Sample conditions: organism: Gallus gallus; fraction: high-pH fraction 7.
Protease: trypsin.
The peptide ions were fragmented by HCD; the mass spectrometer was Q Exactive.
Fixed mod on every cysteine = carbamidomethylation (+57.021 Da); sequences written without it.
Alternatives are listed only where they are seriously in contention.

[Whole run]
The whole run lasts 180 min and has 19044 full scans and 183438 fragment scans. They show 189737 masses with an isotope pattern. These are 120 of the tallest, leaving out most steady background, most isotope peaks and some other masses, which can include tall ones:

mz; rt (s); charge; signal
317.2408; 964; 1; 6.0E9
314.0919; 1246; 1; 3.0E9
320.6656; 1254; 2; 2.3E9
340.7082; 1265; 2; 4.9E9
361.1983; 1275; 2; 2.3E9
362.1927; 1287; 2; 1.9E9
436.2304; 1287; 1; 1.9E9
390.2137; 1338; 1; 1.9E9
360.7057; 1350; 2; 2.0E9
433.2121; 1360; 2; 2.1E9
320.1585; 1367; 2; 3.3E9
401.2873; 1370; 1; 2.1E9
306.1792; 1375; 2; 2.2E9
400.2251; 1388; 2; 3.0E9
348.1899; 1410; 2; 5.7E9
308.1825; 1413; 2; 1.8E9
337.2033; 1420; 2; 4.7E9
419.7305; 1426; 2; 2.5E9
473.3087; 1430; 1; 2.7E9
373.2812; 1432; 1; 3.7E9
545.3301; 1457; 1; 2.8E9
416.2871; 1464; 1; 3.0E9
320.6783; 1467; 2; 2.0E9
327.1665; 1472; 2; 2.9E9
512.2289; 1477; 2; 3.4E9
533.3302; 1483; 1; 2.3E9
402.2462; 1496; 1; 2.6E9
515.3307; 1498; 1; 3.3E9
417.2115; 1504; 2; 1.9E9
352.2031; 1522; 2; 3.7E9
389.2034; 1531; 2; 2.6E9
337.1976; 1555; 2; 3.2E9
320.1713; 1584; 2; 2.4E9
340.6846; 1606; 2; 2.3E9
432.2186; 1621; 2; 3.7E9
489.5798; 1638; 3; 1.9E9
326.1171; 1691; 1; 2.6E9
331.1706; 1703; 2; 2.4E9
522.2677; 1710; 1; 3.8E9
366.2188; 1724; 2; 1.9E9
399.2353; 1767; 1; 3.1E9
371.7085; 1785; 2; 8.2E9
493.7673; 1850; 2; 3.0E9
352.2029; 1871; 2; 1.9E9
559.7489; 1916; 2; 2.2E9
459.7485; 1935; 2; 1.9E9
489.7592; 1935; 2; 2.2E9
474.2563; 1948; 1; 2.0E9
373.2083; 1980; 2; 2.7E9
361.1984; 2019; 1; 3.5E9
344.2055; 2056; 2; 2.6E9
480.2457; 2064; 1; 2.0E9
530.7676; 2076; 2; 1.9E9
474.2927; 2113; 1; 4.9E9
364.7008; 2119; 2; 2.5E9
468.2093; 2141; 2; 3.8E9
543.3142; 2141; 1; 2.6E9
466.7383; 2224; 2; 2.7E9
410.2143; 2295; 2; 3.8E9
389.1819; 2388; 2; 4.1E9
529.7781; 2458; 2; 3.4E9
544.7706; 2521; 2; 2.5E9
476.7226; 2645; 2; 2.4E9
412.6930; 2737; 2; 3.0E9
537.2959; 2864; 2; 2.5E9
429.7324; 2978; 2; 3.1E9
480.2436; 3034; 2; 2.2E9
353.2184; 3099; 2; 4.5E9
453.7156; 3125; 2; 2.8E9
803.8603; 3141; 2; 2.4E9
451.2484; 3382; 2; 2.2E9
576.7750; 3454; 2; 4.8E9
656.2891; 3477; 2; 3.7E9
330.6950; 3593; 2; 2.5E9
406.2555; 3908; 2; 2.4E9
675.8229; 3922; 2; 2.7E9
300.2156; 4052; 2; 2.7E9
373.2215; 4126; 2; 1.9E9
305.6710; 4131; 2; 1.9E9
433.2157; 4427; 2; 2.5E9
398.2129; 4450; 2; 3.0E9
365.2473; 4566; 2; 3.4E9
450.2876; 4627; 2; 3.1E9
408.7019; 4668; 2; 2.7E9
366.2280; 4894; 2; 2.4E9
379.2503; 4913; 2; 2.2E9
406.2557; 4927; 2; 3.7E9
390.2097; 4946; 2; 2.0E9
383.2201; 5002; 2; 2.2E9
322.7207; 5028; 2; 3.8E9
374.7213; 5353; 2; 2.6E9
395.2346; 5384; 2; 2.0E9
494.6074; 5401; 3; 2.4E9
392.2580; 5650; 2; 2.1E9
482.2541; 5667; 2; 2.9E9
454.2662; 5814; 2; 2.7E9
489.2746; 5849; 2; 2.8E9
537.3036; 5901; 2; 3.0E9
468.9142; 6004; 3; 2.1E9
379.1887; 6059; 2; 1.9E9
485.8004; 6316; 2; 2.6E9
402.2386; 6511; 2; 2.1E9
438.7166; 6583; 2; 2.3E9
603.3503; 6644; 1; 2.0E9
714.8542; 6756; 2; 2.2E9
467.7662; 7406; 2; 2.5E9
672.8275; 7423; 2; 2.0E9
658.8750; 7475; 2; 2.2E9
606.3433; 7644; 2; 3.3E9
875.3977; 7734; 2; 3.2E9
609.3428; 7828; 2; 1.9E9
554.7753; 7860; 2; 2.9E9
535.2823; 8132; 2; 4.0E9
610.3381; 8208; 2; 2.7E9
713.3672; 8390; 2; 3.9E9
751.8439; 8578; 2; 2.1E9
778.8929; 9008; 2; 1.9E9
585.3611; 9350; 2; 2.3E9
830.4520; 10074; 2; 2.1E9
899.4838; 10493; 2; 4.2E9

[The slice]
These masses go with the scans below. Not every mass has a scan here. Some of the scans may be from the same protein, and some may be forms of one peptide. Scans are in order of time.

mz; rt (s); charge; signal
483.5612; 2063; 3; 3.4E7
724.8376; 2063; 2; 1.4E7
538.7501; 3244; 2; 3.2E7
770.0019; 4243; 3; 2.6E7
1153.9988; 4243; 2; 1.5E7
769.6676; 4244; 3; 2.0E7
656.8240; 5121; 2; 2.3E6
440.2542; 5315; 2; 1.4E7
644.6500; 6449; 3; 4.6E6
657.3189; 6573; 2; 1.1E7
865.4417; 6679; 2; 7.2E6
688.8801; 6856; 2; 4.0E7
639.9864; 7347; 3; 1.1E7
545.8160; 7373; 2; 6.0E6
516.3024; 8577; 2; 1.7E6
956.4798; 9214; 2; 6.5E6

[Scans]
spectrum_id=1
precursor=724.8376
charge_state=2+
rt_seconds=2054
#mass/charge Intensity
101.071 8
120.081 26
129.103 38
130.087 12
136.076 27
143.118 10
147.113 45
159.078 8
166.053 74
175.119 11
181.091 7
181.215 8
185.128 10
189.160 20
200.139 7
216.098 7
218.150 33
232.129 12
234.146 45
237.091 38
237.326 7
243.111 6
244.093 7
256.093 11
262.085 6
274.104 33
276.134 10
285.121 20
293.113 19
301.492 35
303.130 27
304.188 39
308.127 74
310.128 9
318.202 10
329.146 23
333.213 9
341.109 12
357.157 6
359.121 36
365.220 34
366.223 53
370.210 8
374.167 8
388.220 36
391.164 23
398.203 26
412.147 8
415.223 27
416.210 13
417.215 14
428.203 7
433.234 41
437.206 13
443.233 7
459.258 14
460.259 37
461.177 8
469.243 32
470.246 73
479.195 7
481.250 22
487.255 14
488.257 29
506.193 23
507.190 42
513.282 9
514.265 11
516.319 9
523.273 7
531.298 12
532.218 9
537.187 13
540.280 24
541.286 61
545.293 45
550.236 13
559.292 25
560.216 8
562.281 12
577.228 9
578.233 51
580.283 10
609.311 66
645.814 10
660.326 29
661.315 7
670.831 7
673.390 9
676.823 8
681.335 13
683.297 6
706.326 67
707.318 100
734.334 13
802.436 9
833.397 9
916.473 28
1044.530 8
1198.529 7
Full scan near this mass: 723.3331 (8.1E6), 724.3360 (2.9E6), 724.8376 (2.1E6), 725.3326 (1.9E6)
Marked peaks:
y1 +K 147.113
y2 +S 234.146
y3 +V 333.213
y5 +PD 545.293
y6 +K 673.390
y7 +E 802.436
y8 +N 916.473
y9 +Q 1044.530
y11(2+) +DM 645.814
b2 +GT 159.078
b3 +D 274.104
y1-H2O 129.103
y1-NH3 130.087
y9-NH3(2+) 514.265
b3-H2O 256.093
imm. Q 101.071
Putative peptide: GTDMQNEKPDVSK (90%)

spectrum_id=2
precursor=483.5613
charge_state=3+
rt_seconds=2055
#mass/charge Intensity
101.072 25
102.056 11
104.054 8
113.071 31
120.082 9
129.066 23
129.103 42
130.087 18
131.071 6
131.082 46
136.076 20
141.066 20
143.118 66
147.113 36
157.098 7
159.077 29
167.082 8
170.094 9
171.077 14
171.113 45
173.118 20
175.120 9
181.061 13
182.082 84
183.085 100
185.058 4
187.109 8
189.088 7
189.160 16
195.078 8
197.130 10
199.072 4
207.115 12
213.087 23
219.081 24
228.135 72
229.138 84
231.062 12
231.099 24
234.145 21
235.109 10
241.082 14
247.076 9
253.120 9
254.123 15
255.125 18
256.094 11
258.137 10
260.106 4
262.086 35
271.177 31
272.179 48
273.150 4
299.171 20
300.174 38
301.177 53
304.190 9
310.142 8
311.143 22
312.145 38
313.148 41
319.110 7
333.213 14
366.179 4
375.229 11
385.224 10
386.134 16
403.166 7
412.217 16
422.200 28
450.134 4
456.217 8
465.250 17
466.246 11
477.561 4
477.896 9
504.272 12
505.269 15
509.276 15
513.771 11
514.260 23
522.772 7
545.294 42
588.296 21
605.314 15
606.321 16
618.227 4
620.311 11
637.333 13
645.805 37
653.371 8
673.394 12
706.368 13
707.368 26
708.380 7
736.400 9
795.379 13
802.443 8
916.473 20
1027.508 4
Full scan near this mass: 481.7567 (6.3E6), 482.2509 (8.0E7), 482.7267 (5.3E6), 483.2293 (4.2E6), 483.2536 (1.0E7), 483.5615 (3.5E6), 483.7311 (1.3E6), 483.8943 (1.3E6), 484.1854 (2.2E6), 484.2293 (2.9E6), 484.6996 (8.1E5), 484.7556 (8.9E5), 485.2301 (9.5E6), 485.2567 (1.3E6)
Same neutral mass as scan 1, at another charge and at about the same time. Recurring here: scan 1's b2, y1, y2, y3, y5, y6, y8 and y11(2+).
Marked peaks:
y1 +K 147.113
y2 +S 234.145
y3 +V 333.213
y5 +PD 545.294
y5(2+) 273.150
y6 +K 673.394
y8 +NE 916.473
y9(2+) +Q 522.772
y10(2+) +M 588.296
y11(2+) +D 645.805
b2 +GT 159.077
y1-H2O 129.103
y1-NH3 130.087
y9-NH3 1027.508
y9-H2O(2+) 513.771
y9-NH3(2+) 514.260
b2-H2O 141.066
b3-H2O 256.094
a2 131.082
precursor-H2O(3+) 477.561
imm. Q 101.072
imm. E 102.056
imm. M 104.054
Putative peptide: GTDMQNEKPDVSK (99%)

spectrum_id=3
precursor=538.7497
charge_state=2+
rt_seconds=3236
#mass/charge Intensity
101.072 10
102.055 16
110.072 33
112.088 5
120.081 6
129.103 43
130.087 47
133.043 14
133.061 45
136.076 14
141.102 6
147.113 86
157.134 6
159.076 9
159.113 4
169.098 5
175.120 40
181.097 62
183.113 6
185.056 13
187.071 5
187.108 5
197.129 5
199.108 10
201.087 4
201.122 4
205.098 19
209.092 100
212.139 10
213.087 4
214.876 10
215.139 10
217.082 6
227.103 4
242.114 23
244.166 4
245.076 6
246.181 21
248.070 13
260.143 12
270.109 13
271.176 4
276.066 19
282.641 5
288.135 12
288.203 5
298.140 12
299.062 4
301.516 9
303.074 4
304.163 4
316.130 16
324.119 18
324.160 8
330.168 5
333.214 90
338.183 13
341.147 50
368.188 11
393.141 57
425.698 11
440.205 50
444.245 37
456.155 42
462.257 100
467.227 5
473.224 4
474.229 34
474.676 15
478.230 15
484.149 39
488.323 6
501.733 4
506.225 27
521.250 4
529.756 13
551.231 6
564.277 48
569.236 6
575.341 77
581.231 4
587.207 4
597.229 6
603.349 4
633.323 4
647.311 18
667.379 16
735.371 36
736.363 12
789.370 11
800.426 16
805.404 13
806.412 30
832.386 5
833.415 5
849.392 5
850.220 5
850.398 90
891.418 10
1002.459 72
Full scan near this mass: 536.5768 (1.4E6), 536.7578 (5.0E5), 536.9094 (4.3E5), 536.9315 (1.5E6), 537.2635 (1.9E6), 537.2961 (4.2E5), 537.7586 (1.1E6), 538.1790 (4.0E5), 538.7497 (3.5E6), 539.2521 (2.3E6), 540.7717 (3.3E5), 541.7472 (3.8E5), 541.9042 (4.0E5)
Marked peaks:
y1 +K 147.113
y2 +V 246.181
y3 +S 333.214
y4 +E 462.257
y5 +L 575.341
y6 +C 735.371
y6(2+) 368.188
y7 +D 850.398
y7(2+) 425.698
y8(2+) +P 474.229
b2 +EP 227.103
y1-H2O 129.103
y1-NH3 130.087
y4-H2O 444.245
y7-H2O 832.386
b2-H2O 209.092
b3-H2O 324.119
b4-H2O 484.149
b5-H2O 597.229
a1 102.055
a2 199.108
internal-SV-CO 159.113
internal-SV-H2O 169.098
internal-SV 187.108
internal-PD 213.087
internal-ES 217.082
internal-DC-CO 248.070
internal-DC 276.066
internal-LES 330.168
imm. C(cam) 133.043
Putative peptide: EPDCLESVK (99%)

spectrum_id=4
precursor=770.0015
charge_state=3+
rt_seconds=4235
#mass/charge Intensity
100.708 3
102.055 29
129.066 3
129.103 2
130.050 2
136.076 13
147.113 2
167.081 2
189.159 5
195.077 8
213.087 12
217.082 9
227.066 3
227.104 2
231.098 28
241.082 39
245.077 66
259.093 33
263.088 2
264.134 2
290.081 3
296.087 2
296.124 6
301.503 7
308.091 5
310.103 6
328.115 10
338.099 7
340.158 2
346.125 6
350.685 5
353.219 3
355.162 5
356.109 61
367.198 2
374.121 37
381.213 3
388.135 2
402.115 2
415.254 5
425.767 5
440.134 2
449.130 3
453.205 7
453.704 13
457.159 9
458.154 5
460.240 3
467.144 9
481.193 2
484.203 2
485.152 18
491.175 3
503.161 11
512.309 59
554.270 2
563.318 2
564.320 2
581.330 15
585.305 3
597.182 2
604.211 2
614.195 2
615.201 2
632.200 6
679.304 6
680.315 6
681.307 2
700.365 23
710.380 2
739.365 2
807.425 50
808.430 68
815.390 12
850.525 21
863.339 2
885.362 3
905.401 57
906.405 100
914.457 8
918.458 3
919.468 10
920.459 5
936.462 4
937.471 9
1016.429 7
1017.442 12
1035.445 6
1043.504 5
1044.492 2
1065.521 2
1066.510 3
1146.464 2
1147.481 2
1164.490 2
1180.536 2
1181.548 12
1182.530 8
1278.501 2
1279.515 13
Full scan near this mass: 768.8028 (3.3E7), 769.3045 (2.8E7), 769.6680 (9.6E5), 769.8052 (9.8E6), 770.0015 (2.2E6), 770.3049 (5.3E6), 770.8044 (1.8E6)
Marked peaks:
y1 +K 147.113
y6 700.365
y6(2+) 350.685
y7 +D 815.390
y8 +V 914.457
y9 +E 1043.504
b2 +ET 231.098
b3 +D 346.125
b8 863.339
y1-H2O 129.103
y5-H2O 585.305
b2-H2O 213.087
b3-H2O 328.115
b4-H2O 491.175
a1 102.055
imm. Y 136.076
Putative peptide: ETDYPAGEEGSQEVDPNQVDK selected as M+1 (90%)

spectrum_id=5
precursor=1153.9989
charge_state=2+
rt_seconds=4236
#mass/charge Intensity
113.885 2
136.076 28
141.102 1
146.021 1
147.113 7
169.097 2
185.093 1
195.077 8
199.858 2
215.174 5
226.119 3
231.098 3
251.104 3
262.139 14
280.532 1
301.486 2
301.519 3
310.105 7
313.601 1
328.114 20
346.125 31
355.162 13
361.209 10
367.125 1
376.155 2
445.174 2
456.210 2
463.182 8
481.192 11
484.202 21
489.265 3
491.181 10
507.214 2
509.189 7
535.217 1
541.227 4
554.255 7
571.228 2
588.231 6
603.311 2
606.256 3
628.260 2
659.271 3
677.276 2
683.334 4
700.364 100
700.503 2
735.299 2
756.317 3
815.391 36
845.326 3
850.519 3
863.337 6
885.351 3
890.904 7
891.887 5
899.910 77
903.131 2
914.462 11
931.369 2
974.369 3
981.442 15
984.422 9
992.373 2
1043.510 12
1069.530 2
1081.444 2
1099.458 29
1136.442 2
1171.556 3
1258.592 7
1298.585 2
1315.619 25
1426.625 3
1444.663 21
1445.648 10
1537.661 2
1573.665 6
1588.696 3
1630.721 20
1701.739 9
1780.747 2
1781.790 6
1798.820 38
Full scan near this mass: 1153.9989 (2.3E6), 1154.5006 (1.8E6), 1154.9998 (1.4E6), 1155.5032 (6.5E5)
Marked peaks:
y1 +K 147.113
y2 +D 262.139
y3 +V 361.209
y4 +Q 489.265
y5 +N 603.311
y6 +P 700.364
y7 +D 815.391
y8 +V 914.462
y9 +E 1043.510
y10 +Q 1171.556
y11 +S 1258.592
y12 +G 1315.619
y13 +E 1444.663
y15 +GE 1630.721
y16 +A 1701.739
y17 +P 1798.820
y17(2+) 899.910
y18(2+) +Y 981.442
b2 +ET 231.098
b3 +D 346.125
b4 +Y 509.189
b6 +PA 677.276
b8 +GE 863.337
b9 +E 992.373
b11 +GS 1136.442
y6-NH3 683.334
y12-NH3 1298.585
y17-NH3 1781.790
y17-H2O(2+) 890.904
b3-H2O 328.114
b4-H2O 491.181
b5-H2O 588.231
b6-H2O 659.271
b8-H2O 845.326
b9-H2O 974.369
a4 481.192
internal-PA-CO 141.102
internal-PA 169.097
internal-PAG 226.119
internal-PAGE 355.162
internal-PAGEE 484.202
internal-PAGEEG 541.227
internal-PNQVD 554.255
imm. Y 136.076
Putative peptide: ETDYPAGEEGSQEVDPNQVDK (99%)

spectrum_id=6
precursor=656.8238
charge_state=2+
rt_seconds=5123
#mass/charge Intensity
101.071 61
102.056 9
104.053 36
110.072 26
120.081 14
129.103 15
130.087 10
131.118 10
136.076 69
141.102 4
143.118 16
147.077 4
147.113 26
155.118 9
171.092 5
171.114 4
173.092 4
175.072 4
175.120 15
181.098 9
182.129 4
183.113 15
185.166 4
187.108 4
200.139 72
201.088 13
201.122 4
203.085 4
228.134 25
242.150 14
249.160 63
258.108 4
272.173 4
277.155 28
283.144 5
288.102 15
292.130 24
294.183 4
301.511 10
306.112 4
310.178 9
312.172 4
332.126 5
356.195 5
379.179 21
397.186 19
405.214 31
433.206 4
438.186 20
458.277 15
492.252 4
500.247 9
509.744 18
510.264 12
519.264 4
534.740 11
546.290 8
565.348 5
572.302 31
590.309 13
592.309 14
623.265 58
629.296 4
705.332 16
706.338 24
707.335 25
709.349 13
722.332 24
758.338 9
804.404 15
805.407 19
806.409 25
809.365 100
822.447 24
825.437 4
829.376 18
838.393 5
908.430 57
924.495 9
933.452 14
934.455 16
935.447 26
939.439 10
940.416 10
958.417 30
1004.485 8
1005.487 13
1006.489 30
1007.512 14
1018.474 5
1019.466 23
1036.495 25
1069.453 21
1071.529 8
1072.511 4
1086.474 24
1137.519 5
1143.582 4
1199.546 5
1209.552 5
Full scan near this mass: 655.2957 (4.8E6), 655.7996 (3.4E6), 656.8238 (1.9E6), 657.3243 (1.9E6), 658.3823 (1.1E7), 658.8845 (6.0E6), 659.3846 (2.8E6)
Marked peaks:
y1 +K 147.113
y3 +CM 438.186
y5 +GQ 623.265
y6 +V 722.332
y7 +S 809.365
y8 +V 908.430
y9 +Q 1036.495
y10 +Y 1199.546
b2 +LY 277.155
b3 +Q 405.214
y1-H2O 129.103
y1-NH3 130.087
y9-NH3 1019.466
y9-H2O(2+) 509.744
b9-NH3 1018.474
a2 249.160
imm. Q 101.071
imm. M 104.053
imm. Y 136.076
Putative peptide: LYQVSVGQCMK (99%)

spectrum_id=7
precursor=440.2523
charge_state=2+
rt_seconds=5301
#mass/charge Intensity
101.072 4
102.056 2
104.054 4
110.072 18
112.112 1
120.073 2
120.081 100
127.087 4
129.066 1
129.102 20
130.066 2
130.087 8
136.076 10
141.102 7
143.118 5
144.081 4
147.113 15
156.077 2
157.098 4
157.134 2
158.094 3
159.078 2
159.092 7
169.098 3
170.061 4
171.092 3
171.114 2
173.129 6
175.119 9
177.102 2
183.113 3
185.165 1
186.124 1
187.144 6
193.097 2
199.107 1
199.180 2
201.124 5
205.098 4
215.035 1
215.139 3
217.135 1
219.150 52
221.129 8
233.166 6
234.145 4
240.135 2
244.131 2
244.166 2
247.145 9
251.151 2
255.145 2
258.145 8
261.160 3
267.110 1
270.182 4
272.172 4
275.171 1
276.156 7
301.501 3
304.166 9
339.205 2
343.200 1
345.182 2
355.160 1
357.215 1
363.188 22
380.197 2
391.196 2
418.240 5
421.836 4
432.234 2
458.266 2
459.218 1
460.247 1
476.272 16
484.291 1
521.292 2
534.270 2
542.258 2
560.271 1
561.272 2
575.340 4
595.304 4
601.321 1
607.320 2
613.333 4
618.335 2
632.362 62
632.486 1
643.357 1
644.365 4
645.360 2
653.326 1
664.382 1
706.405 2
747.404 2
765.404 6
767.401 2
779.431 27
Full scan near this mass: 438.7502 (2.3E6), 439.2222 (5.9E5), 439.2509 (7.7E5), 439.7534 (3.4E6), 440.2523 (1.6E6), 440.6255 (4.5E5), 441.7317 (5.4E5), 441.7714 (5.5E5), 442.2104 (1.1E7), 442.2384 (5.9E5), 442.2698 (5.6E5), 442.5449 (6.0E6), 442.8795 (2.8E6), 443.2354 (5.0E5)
Marked peaks:
y1 +K 147.113
y2 +E 276.156
y3 +S 363.188
y4 +L 476.272
y5 +V 575.340
y6 +G 632.362
y7 +F 779.431
b2 +VF 247.145
b3 +G 304.166
y1-H2O 129.102
y1-NH3 130.087
y2-H2O 258.145
y4-H2O 458.266
a2 219.150
internal-GV 157.098
internal-LS-CO 173.129
internal-FG-CO 177.102
internal-LS-H2O 183.113
internal-LS 201.124
internal-FG 205.098
internal-GVL 270.182
internal-GVLS 357.215
imm. E 102.056
imm. F 120.081
Putative peptide: VFGVLSEK selected as M+1 (99%)

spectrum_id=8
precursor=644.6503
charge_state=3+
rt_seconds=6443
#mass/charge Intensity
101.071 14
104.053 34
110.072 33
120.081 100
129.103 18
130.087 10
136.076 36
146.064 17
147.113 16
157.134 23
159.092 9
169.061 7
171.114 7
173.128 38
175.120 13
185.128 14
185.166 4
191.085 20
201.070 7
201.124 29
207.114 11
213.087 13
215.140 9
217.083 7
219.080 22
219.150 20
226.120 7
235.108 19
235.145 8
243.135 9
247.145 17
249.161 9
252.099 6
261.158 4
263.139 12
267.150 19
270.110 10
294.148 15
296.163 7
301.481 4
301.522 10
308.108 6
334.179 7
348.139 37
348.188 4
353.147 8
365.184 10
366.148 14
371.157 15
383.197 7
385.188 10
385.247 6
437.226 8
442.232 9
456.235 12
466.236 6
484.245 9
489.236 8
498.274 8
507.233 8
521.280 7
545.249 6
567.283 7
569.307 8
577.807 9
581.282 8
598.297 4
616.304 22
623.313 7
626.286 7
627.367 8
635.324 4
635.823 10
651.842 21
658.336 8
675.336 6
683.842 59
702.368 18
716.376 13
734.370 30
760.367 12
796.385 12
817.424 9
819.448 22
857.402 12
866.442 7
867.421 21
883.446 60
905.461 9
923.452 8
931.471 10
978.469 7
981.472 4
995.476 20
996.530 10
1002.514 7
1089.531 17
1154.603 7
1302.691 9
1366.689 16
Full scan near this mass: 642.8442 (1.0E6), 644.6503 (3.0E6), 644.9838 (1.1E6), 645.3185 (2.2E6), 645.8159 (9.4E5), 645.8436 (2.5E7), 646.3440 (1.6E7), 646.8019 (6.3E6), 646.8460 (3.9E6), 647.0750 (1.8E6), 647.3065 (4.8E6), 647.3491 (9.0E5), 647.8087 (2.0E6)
Marked peaks:
y1 +K 147.113
y2 +M(+15.99) 294.148
y4 +NI 521.280
y5 +H 658.336
y7 +PQ 883.446
y7(2+) 442.232
y8 +L 996.530
y10 +GT 1154.603
y10(2+) 577.807
y11(2+) +D 635.324
y12 +P 1366.689
y12(2+) 683.842
y13(2+) +T 734.370
b2 +MS 219.080
b3 +F 366.148
y1-H2O 129.103
y1-NH3 130.087
y6-NH3(2+) 385.188
y7-CH4SO 819.448
y12-CH4SO 1302.691
y12-CH4SO(2+) 651.842
y12-NH3(2+) 675.336
y13-CH4SO(2+) 702.368
b2-H2O 201.070
b3-H2O 348.139
a2 191.085
internal-PDG 270.110
internal-SFV 334.179
internal-TPDG 371.157
internal-PDGTL 484.245
imm. Q 101.071
imm. M 104.053
imm. H 110.072
imm. F 120.081
Putative peptide: MSFVTPDGTLPQHNIM(+15.99)K (99%)

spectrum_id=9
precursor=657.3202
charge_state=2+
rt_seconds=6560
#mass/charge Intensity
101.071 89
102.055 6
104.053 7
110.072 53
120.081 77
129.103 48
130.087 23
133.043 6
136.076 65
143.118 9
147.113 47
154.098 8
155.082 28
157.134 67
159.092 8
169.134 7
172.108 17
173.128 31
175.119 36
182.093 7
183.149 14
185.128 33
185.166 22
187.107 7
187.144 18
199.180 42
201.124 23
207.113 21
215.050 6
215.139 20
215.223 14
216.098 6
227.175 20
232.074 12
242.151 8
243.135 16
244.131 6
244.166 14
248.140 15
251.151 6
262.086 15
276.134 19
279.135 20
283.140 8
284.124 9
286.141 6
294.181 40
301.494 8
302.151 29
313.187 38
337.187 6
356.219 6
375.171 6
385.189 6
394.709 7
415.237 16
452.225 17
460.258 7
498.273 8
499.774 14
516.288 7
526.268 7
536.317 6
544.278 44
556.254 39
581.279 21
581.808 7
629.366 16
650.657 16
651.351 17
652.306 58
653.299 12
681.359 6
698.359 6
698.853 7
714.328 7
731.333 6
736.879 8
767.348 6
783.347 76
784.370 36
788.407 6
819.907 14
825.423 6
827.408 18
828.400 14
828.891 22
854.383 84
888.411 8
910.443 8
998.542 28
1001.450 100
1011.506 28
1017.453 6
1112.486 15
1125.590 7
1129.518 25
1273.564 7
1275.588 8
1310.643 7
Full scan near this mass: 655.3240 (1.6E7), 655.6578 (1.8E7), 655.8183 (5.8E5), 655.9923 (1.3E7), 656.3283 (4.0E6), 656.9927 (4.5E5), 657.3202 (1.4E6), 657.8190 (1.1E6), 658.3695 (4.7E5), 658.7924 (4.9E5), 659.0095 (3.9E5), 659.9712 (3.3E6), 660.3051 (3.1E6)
Marked peaks:
y1 +R 175.119
y3 +YN 452.225
y5 +AE 652.306
y6 +M 783.347
y7 +A 854.383
y8 +F 1001.450
y9 +Q 1129.518
b2 +AL 185.128
b3 +Q 313.187
b4 +F 460.258
y9-NH3 1112.486
y9-H2O(2+) 556.254
a2 157.134
imm. Q 101.071
imm. E 102.055
imm. M 104.053
imm. F 120.081
imm. Y 136.076
Putative peptide: ALQFAMAEYNR (99%)

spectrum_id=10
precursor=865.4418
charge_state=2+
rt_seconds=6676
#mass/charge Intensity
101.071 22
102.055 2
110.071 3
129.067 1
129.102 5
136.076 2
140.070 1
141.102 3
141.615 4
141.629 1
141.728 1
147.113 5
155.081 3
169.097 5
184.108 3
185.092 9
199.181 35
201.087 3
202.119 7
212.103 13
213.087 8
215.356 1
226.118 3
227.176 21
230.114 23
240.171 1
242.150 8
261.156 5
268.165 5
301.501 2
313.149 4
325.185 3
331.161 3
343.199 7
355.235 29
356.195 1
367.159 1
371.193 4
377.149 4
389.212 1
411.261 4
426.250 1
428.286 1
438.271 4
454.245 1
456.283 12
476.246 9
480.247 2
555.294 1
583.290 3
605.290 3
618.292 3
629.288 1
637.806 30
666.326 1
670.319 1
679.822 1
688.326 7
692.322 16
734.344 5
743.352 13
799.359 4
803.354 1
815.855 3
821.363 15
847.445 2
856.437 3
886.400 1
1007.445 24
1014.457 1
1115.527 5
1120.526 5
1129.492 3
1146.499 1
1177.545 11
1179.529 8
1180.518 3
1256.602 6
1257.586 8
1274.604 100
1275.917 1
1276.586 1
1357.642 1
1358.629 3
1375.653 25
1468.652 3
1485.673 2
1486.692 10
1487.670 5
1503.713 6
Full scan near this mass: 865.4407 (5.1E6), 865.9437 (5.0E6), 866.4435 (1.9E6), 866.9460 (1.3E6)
Marked peaks:
y1 +K 147.113
y2 +N 261.156
y3 +Q 389.212
y4 +S 476.246
y5 +E 605.290
y6 +S 692.322
y7 +E 821.363
y8 +W 1007.445
y9 +L 1120.526
y10 +G 1177.545
y11 +P 1274.604
y11(2+) 637.806
y12 +T 1375.653
y12(2+) 688.326
y13 +Q 1503.713
b2 +II 227.176
b3 +Q 355.235
b4 +T 456.283
y1-H2O 129.102
y7-H2O 803.354
y11-H2O 1256.602
y11-NH3 1257.586
y11-NH3(2+) 629.288
y12-H2O 1357.642
y12-NH3 1358.629
y12-NH3(2+) 679.822
y13-NH3 1486.692
y13-H2O(2+) 743.352
b4-H2O 438.271
a2 199.181
a4 428.286
precursor-H2O(2+) 856.437
internal-PG 155.081
internal-QT-CO 202.119
internal-QT-H2O 212.103
internal-QT 230.114
internal-IQ 242.150
internal-PGL 268.165
internal-IQT-H2O 325.185
internal-IQT 343.199
internal-PGLW 454.245
internal-PGLWE 583.290
internal-PGLWES 670.319
imm. Q 101.071
imm. E 102.055
Putative peptide: IIQTPGLWESESQNK (99%)

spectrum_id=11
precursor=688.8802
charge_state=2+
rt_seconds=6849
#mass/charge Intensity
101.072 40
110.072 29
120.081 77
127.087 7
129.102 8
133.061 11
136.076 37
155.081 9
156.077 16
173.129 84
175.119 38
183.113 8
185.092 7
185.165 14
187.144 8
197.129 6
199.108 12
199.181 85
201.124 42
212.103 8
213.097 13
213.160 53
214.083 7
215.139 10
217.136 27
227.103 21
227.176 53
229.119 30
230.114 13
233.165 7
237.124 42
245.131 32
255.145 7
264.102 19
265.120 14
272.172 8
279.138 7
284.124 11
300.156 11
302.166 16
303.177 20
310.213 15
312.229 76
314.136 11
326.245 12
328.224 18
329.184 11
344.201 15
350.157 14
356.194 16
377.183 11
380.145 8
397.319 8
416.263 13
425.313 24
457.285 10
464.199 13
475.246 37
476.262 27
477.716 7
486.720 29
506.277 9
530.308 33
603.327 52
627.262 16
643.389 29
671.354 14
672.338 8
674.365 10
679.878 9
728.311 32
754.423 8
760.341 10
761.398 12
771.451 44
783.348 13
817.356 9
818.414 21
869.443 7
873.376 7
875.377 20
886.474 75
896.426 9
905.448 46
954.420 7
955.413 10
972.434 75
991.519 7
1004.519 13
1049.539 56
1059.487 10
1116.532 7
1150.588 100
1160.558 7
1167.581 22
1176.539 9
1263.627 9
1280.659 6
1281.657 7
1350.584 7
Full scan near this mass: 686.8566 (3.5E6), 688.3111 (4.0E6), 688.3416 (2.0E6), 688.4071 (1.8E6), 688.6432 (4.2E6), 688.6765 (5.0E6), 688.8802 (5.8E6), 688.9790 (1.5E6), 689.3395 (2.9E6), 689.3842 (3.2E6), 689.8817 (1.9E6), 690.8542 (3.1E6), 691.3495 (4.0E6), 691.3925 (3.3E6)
Marked peaks:
y1 +R 175.119
y2 +Q 303.177
y3 +I 416.263
y4 +N 530.308
y5 +L 643.389
y6 +Q 771.451
y7 +D 886.474
y8 +Y 1049.539
y9 +T 1150.588
b2 +LL 227.176
b3 +T 328.224
y6-NH3 754.423
y7-NH3 869.443
b3-H2O 310.213
a2 199.181
precursor-H2O(2+) 679.878
internal-QLN 356.194
internal-TYD 380.145
imm. Q 101.072
imm. Y 136.076
Putative peptide: LLTYDQLNIQR (99%)
Looks chimeric with: LDAAM(+15.99)AGHIYVSGSAPSFPR [z=3] - b2 229.119, y2 272.172, b3 300.156, y4 506.277, y5 603.327, y6 674.365, y7 761.398, b8 783.348, y8 818.414, b9 896.426, y9 905.448, y10 1004.519, y11 1167.581, y12 1280.659

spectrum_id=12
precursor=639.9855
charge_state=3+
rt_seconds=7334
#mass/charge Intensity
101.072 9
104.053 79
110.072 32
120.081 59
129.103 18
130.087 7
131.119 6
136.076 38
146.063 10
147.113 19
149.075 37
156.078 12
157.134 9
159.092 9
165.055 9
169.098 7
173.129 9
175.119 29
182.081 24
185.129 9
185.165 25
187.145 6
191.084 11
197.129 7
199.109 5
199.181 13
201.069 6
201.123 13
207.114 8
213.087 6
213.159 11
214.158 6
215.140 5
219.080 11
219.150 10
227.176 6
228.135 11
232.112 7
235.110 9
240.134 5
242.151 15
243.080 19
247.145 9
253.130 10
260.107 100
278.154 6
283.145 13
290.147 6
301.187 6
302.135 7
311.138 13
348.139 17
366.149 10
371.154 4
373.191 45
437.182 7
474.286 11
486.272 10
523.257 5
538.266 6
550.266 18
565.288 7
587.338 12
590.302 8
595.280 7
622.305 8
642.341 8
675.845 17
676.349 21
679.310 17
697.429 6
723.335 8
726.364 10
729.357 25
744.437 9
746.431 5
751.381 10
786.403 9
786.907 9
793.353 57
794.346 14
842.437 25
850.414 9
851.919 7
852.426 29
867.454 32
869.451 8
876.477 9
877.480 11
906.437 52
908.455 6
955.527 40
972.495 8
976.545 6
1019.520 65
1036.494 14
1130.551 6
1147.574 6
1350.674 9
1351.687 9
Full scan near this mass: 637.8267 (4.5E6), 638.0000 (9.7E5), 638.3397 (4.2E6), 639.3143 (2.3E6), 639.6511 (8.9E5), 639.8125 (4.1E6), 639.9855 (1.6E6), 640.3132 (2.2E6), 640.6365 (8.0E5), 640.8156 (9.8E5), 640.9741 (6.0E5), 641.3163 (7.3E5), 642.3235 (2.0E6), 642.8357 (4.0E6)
Marked peaks:
y1 +K 147.113
y2 +M 278.154
y5 +HNI 642.341
y7 +PQ 867.454
y12(2+) 675.845
y13(2+) +T 726.364
b2 +MS 219.080
b3 +F 366.149
y1-H2O 129.103
y1-NH3 130.087
b2-H2O 201.069
b3-H2O 348.139
a2 191.084
internal-TPDG 371.154
internal-PQHNI 590.302
imm. Q 101.072
imm. M 104.053
imm. H 110.072
imm. F 120.081
y12(2+) iso1 676.349
Putative peptide: MSFVTPDGTLPQHNIMK selected as M+2 (95%)

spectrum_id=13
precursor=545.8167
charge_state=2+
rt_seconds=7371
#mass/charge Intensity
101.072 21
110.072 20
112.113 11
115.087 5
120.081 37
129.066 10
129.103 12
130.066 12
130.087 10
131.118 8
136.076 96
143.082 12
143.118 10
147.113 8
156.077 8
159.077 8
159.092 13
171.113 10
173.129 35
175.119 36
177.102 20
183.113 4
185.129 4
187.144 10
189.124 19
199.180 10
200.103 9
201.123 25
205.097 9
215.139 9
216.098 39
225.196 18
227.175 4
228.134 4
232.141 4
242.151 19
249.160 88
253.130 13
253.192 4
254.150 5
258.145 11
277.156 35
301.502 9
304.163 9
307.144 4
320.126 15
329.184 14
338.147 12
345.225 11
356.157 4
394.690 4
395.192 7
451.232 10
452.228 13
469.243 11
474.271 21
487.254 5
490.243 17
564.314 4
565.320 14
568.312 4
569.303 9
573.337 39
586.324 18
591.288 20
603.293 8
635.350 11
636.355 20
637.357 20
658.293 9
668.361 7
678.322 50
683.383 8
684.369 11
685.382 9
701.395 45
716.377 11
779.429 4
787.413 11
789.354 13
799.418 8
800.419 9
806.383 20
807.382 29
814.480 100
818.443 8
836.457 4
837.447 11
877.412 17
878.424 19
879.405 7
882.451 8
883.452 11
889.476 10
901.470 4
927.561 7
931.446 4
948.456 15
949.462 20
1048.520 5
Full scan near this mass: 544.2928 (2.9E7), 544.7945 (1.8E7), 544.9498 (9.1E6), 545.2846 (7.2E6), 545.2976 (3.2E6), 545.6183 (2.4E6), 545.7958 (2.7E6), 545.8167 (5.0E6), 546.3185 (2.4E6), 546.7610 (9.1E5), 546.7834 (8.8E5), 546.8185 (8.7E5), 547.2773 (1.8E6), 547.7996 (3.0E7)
Marked peaks:
y1 +R 175.119
y2 +G 232.141
y3 +I 345.225
y4 +E 474.271
y5 +V 573.337
y6 +Q 701.395
y7 +L 814.480
y8 +I 927.561
b2 +YI 277.156
y6-H2O 683.383
y6-NH3 684.369
a2 249.160
imm. Q 101.072
imm. Y 136.076
Putative peptide: YILQVEIGR (99%)
Looks chimeric with: TNLSAVVAAQSTWER [z=3] - b2 216.098, y2 304.163, b3 329.184, b5 487.254, y3 490.243, b6 586.324, y4 591.288, y5 678.322, y6 806.383, y7 877.412, y8 948.456

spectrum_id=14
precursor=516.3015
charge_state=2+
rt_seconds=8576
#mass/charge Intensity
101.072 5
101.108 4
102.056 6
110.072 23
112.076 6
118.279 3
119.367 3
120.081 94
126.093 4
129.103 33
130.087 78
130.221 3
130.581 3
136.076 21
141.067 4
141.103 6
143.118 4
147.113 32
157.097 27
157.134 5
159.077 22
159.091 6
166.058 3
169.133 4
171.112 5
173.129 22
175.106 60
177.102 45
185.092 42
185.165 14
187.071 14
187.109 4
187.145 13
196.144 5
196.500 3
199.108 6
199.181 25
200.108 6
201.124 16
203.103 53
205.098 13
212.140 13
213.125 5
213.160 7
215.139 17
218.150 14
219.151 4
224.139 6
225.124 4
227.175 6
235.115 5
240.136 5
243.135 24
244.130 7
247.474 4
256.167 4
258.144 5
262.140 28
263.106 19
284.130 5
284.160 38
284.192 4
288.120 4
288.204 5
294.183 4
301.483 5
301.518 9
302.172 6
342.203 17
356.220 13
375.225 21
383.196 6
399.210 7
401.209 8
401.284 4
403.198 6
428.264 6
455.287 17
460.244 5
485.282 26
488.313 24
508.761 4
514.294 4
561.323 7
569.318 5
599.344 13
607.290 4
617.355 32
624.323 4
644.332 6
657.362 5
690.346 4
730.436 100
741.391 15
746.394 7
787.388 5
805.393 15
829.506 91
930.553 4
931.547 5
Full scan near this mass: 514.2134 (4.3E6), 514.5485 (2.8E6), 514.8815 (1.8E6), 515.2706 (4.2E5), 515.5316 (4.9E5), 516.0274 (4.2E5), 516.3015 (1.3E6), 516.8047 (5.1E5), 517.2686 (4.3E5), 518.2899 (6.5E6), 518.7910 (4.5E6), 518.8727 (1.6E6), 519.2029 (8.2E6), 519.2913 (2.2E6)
Marked peaks:
y1 +K 147.113
y2 +D 262.140
y3 +L 375.225
y4 +L 488.313
y5 +E 617.355
y6 +L 730.436
y7 +V 829.506
y8 +T 930.553
b2 +TT 203.103
b3 +V 302.172
y1-H2O 129.103
y1-NH3 130.087
y2-H2O 244.130
y5-H2O 599.344
b2-H2O 185.092
b3-H2O 284.160
a2 175.106
internal-TV-CO 173.129
internal-VL-CO 185.165
internal-LL-CO 199.181
internal-TV 201.124
internal-VL 213.160
internal-LE-CO 215.139
internal-LE-H2O 225.124
internal-LL 227.175
internal-LE 243.135
internal-VLE 342.203
internal-LEL 356.220
internal-VLEL 455.287
imm. K 101.108
imm. E 102.056
Putative peptide: TTVLELLDK (99%)

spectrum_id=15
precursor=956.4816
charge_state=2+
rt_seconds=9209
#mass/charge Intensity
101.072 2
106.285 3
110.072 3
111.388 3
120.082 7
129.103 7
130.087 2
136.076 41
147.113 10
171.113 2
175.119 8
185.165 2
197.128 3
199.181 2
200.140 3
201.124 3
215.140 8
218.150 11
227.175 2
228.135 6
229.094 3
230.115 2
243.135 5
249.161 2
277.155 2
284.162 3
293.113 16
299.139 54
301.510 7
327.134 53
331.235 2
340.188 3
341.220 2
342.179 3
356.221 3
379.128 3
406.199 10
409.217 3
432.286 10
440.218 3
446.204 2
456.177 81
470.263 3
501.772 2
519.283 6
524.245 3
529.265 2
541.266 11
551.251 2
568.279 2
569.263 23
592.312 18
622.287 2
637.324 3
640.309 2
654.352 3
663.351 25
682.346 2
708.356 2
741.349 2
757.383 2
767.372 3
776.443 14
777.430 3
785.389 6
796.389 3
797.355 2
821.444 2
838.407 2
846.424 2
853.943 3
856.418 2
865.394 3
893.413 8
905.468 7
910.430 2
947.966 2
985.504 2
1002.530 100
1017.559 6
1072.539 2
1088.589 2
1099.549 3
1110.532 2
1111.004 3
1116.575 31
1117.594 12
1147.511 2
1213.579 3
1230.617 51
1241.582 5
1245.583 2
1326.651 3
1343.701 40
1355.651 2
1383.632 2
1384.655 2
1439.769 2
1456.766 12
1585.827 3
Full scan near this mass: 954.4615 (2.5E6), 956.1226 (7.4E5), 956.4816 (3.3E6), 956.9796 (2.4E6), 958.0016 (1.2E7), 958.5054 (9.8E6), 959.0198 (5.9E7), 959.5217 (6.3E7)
Marked peaks:
y1 +K 147.113
y2 +A 218.150
y3 +L 331.235
y4 +T 432.286
y5 +C 592.312
y6 +A 663.351
y9 +PEL 1002.530
y9(2+) 501.772
y10 +N 1116.575
y11 +N 1230.617
y12 +L 1343.701
y14 +EI 1585.827
b2 +YY 327.134
b3 +E 456.177
b4 +I 569.263
b5 +L 682.346
b6 +N 796.389
b7 +N 910.430
y1-H2O 129.103
y1-NH3 130.087
y2-H2O 200.140
y2-NH3 201.124
y9-NH3 985.504
y10-NH3 1099.549
y11-NH3 1213.579
y13-NH3 1439.769
b4-H2O 551.251
b7-NH3 893.413
a2 299.139
a4 541.266
a5 654.352
precursor-NH3(2+) 947.966
internal-TL-H2O 197.128
internal-IL-CO 199.181
internal-TL 215.140
internal-IL 227.175
internal-LN 228.135
internal-NN 229.094
internal-EI 243.135
internal-YE 293.113
internal-PEL 340.188
internal-ILN 341.220
internal-LNN 342.179
internal-EIL 356.221
internal-YEI 406.199
internal-EILN 470.263
internal-YEIL 519.283
imm. Y 136.076
Putative peptide: YYEILNNPELACTLAK (99%)

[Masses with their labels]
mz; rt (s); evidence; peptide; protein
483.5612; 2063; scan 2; GTDMQNEKPDVSK; SPAG9
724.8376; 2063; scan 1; GTDMQNEKPDVSK; SPAG9
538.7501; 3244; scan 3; EPDCLESVK; TIMELESS
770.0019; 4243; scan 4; ETDYPAGEEGSQEVDPNQVDK selected as M+1; SPAG9
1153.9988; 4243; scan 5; ETDYPAGEEGSQEVDPNQVDK; SPAG9
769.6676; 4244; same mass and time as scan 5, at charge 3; ETDYPAGEEGSQEVDPNQVDK; SPAG9
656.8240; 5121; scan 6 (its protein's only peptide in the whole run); LYQVSVGQCMK; GALNT11 (rests on one peptide)
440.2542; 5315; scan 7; VFGVLSEK selected as M+1; TIMELESS
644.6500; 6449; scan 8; MSFVTPDGTLPQHNIM(+15.99)K; OCRL
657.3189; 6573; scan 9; ALQFAMAEYNR; Cystatin (P01038)
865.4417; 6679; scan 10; IIQTPGLWESESQNK; RAB18
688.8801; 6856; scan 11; LLTYDQLNIQR; OCRL
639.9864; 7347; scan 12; MSFVTPDGTLPQHNIMK selected as M+2; OCRL
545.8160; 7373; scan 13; YILQVEIGR; Cystatin (P01038)
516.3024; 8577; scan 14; TTVLELLDK; YWHAQ
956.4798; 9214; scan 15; YYEILNNPELACTLAK; YWHAQ

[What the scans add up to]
- Scans 1, 2, 4 and 5: 2 peptides of C-Jun-amino-terminal kinase-interacting protein 4 (SPAG9, A0A8V1AMS4). These scans cover residues 303-315 and 804-824 of its 1318 residues.
- Scans 3 and 7: 2 peptides of Timeless circadian regulator (TIMELESS, A0A8V1A1A3). These scans cover residues 24-32 and 125-132 of its 1126 residues.
- Scans 8, 11 and 12: 2 peptides of Inositol polyphosphate 5-phosphatase OCRL (OCRL, A0A8V0YRC1). These scans cover residues 426-442 and 476-486 of its 931 residues.
- Scans 9 and 13: 2 peptides of Cystatin (P01038). These scans cover residues 47-57 and 83-91 of its 139 residues.
- Scans 14 and 15: 2 peptides of 14-3-3 protein theta (YWHAQ, Q5ZMD1). These scans cover residues 95-103 and 178-193 of its 245 residues.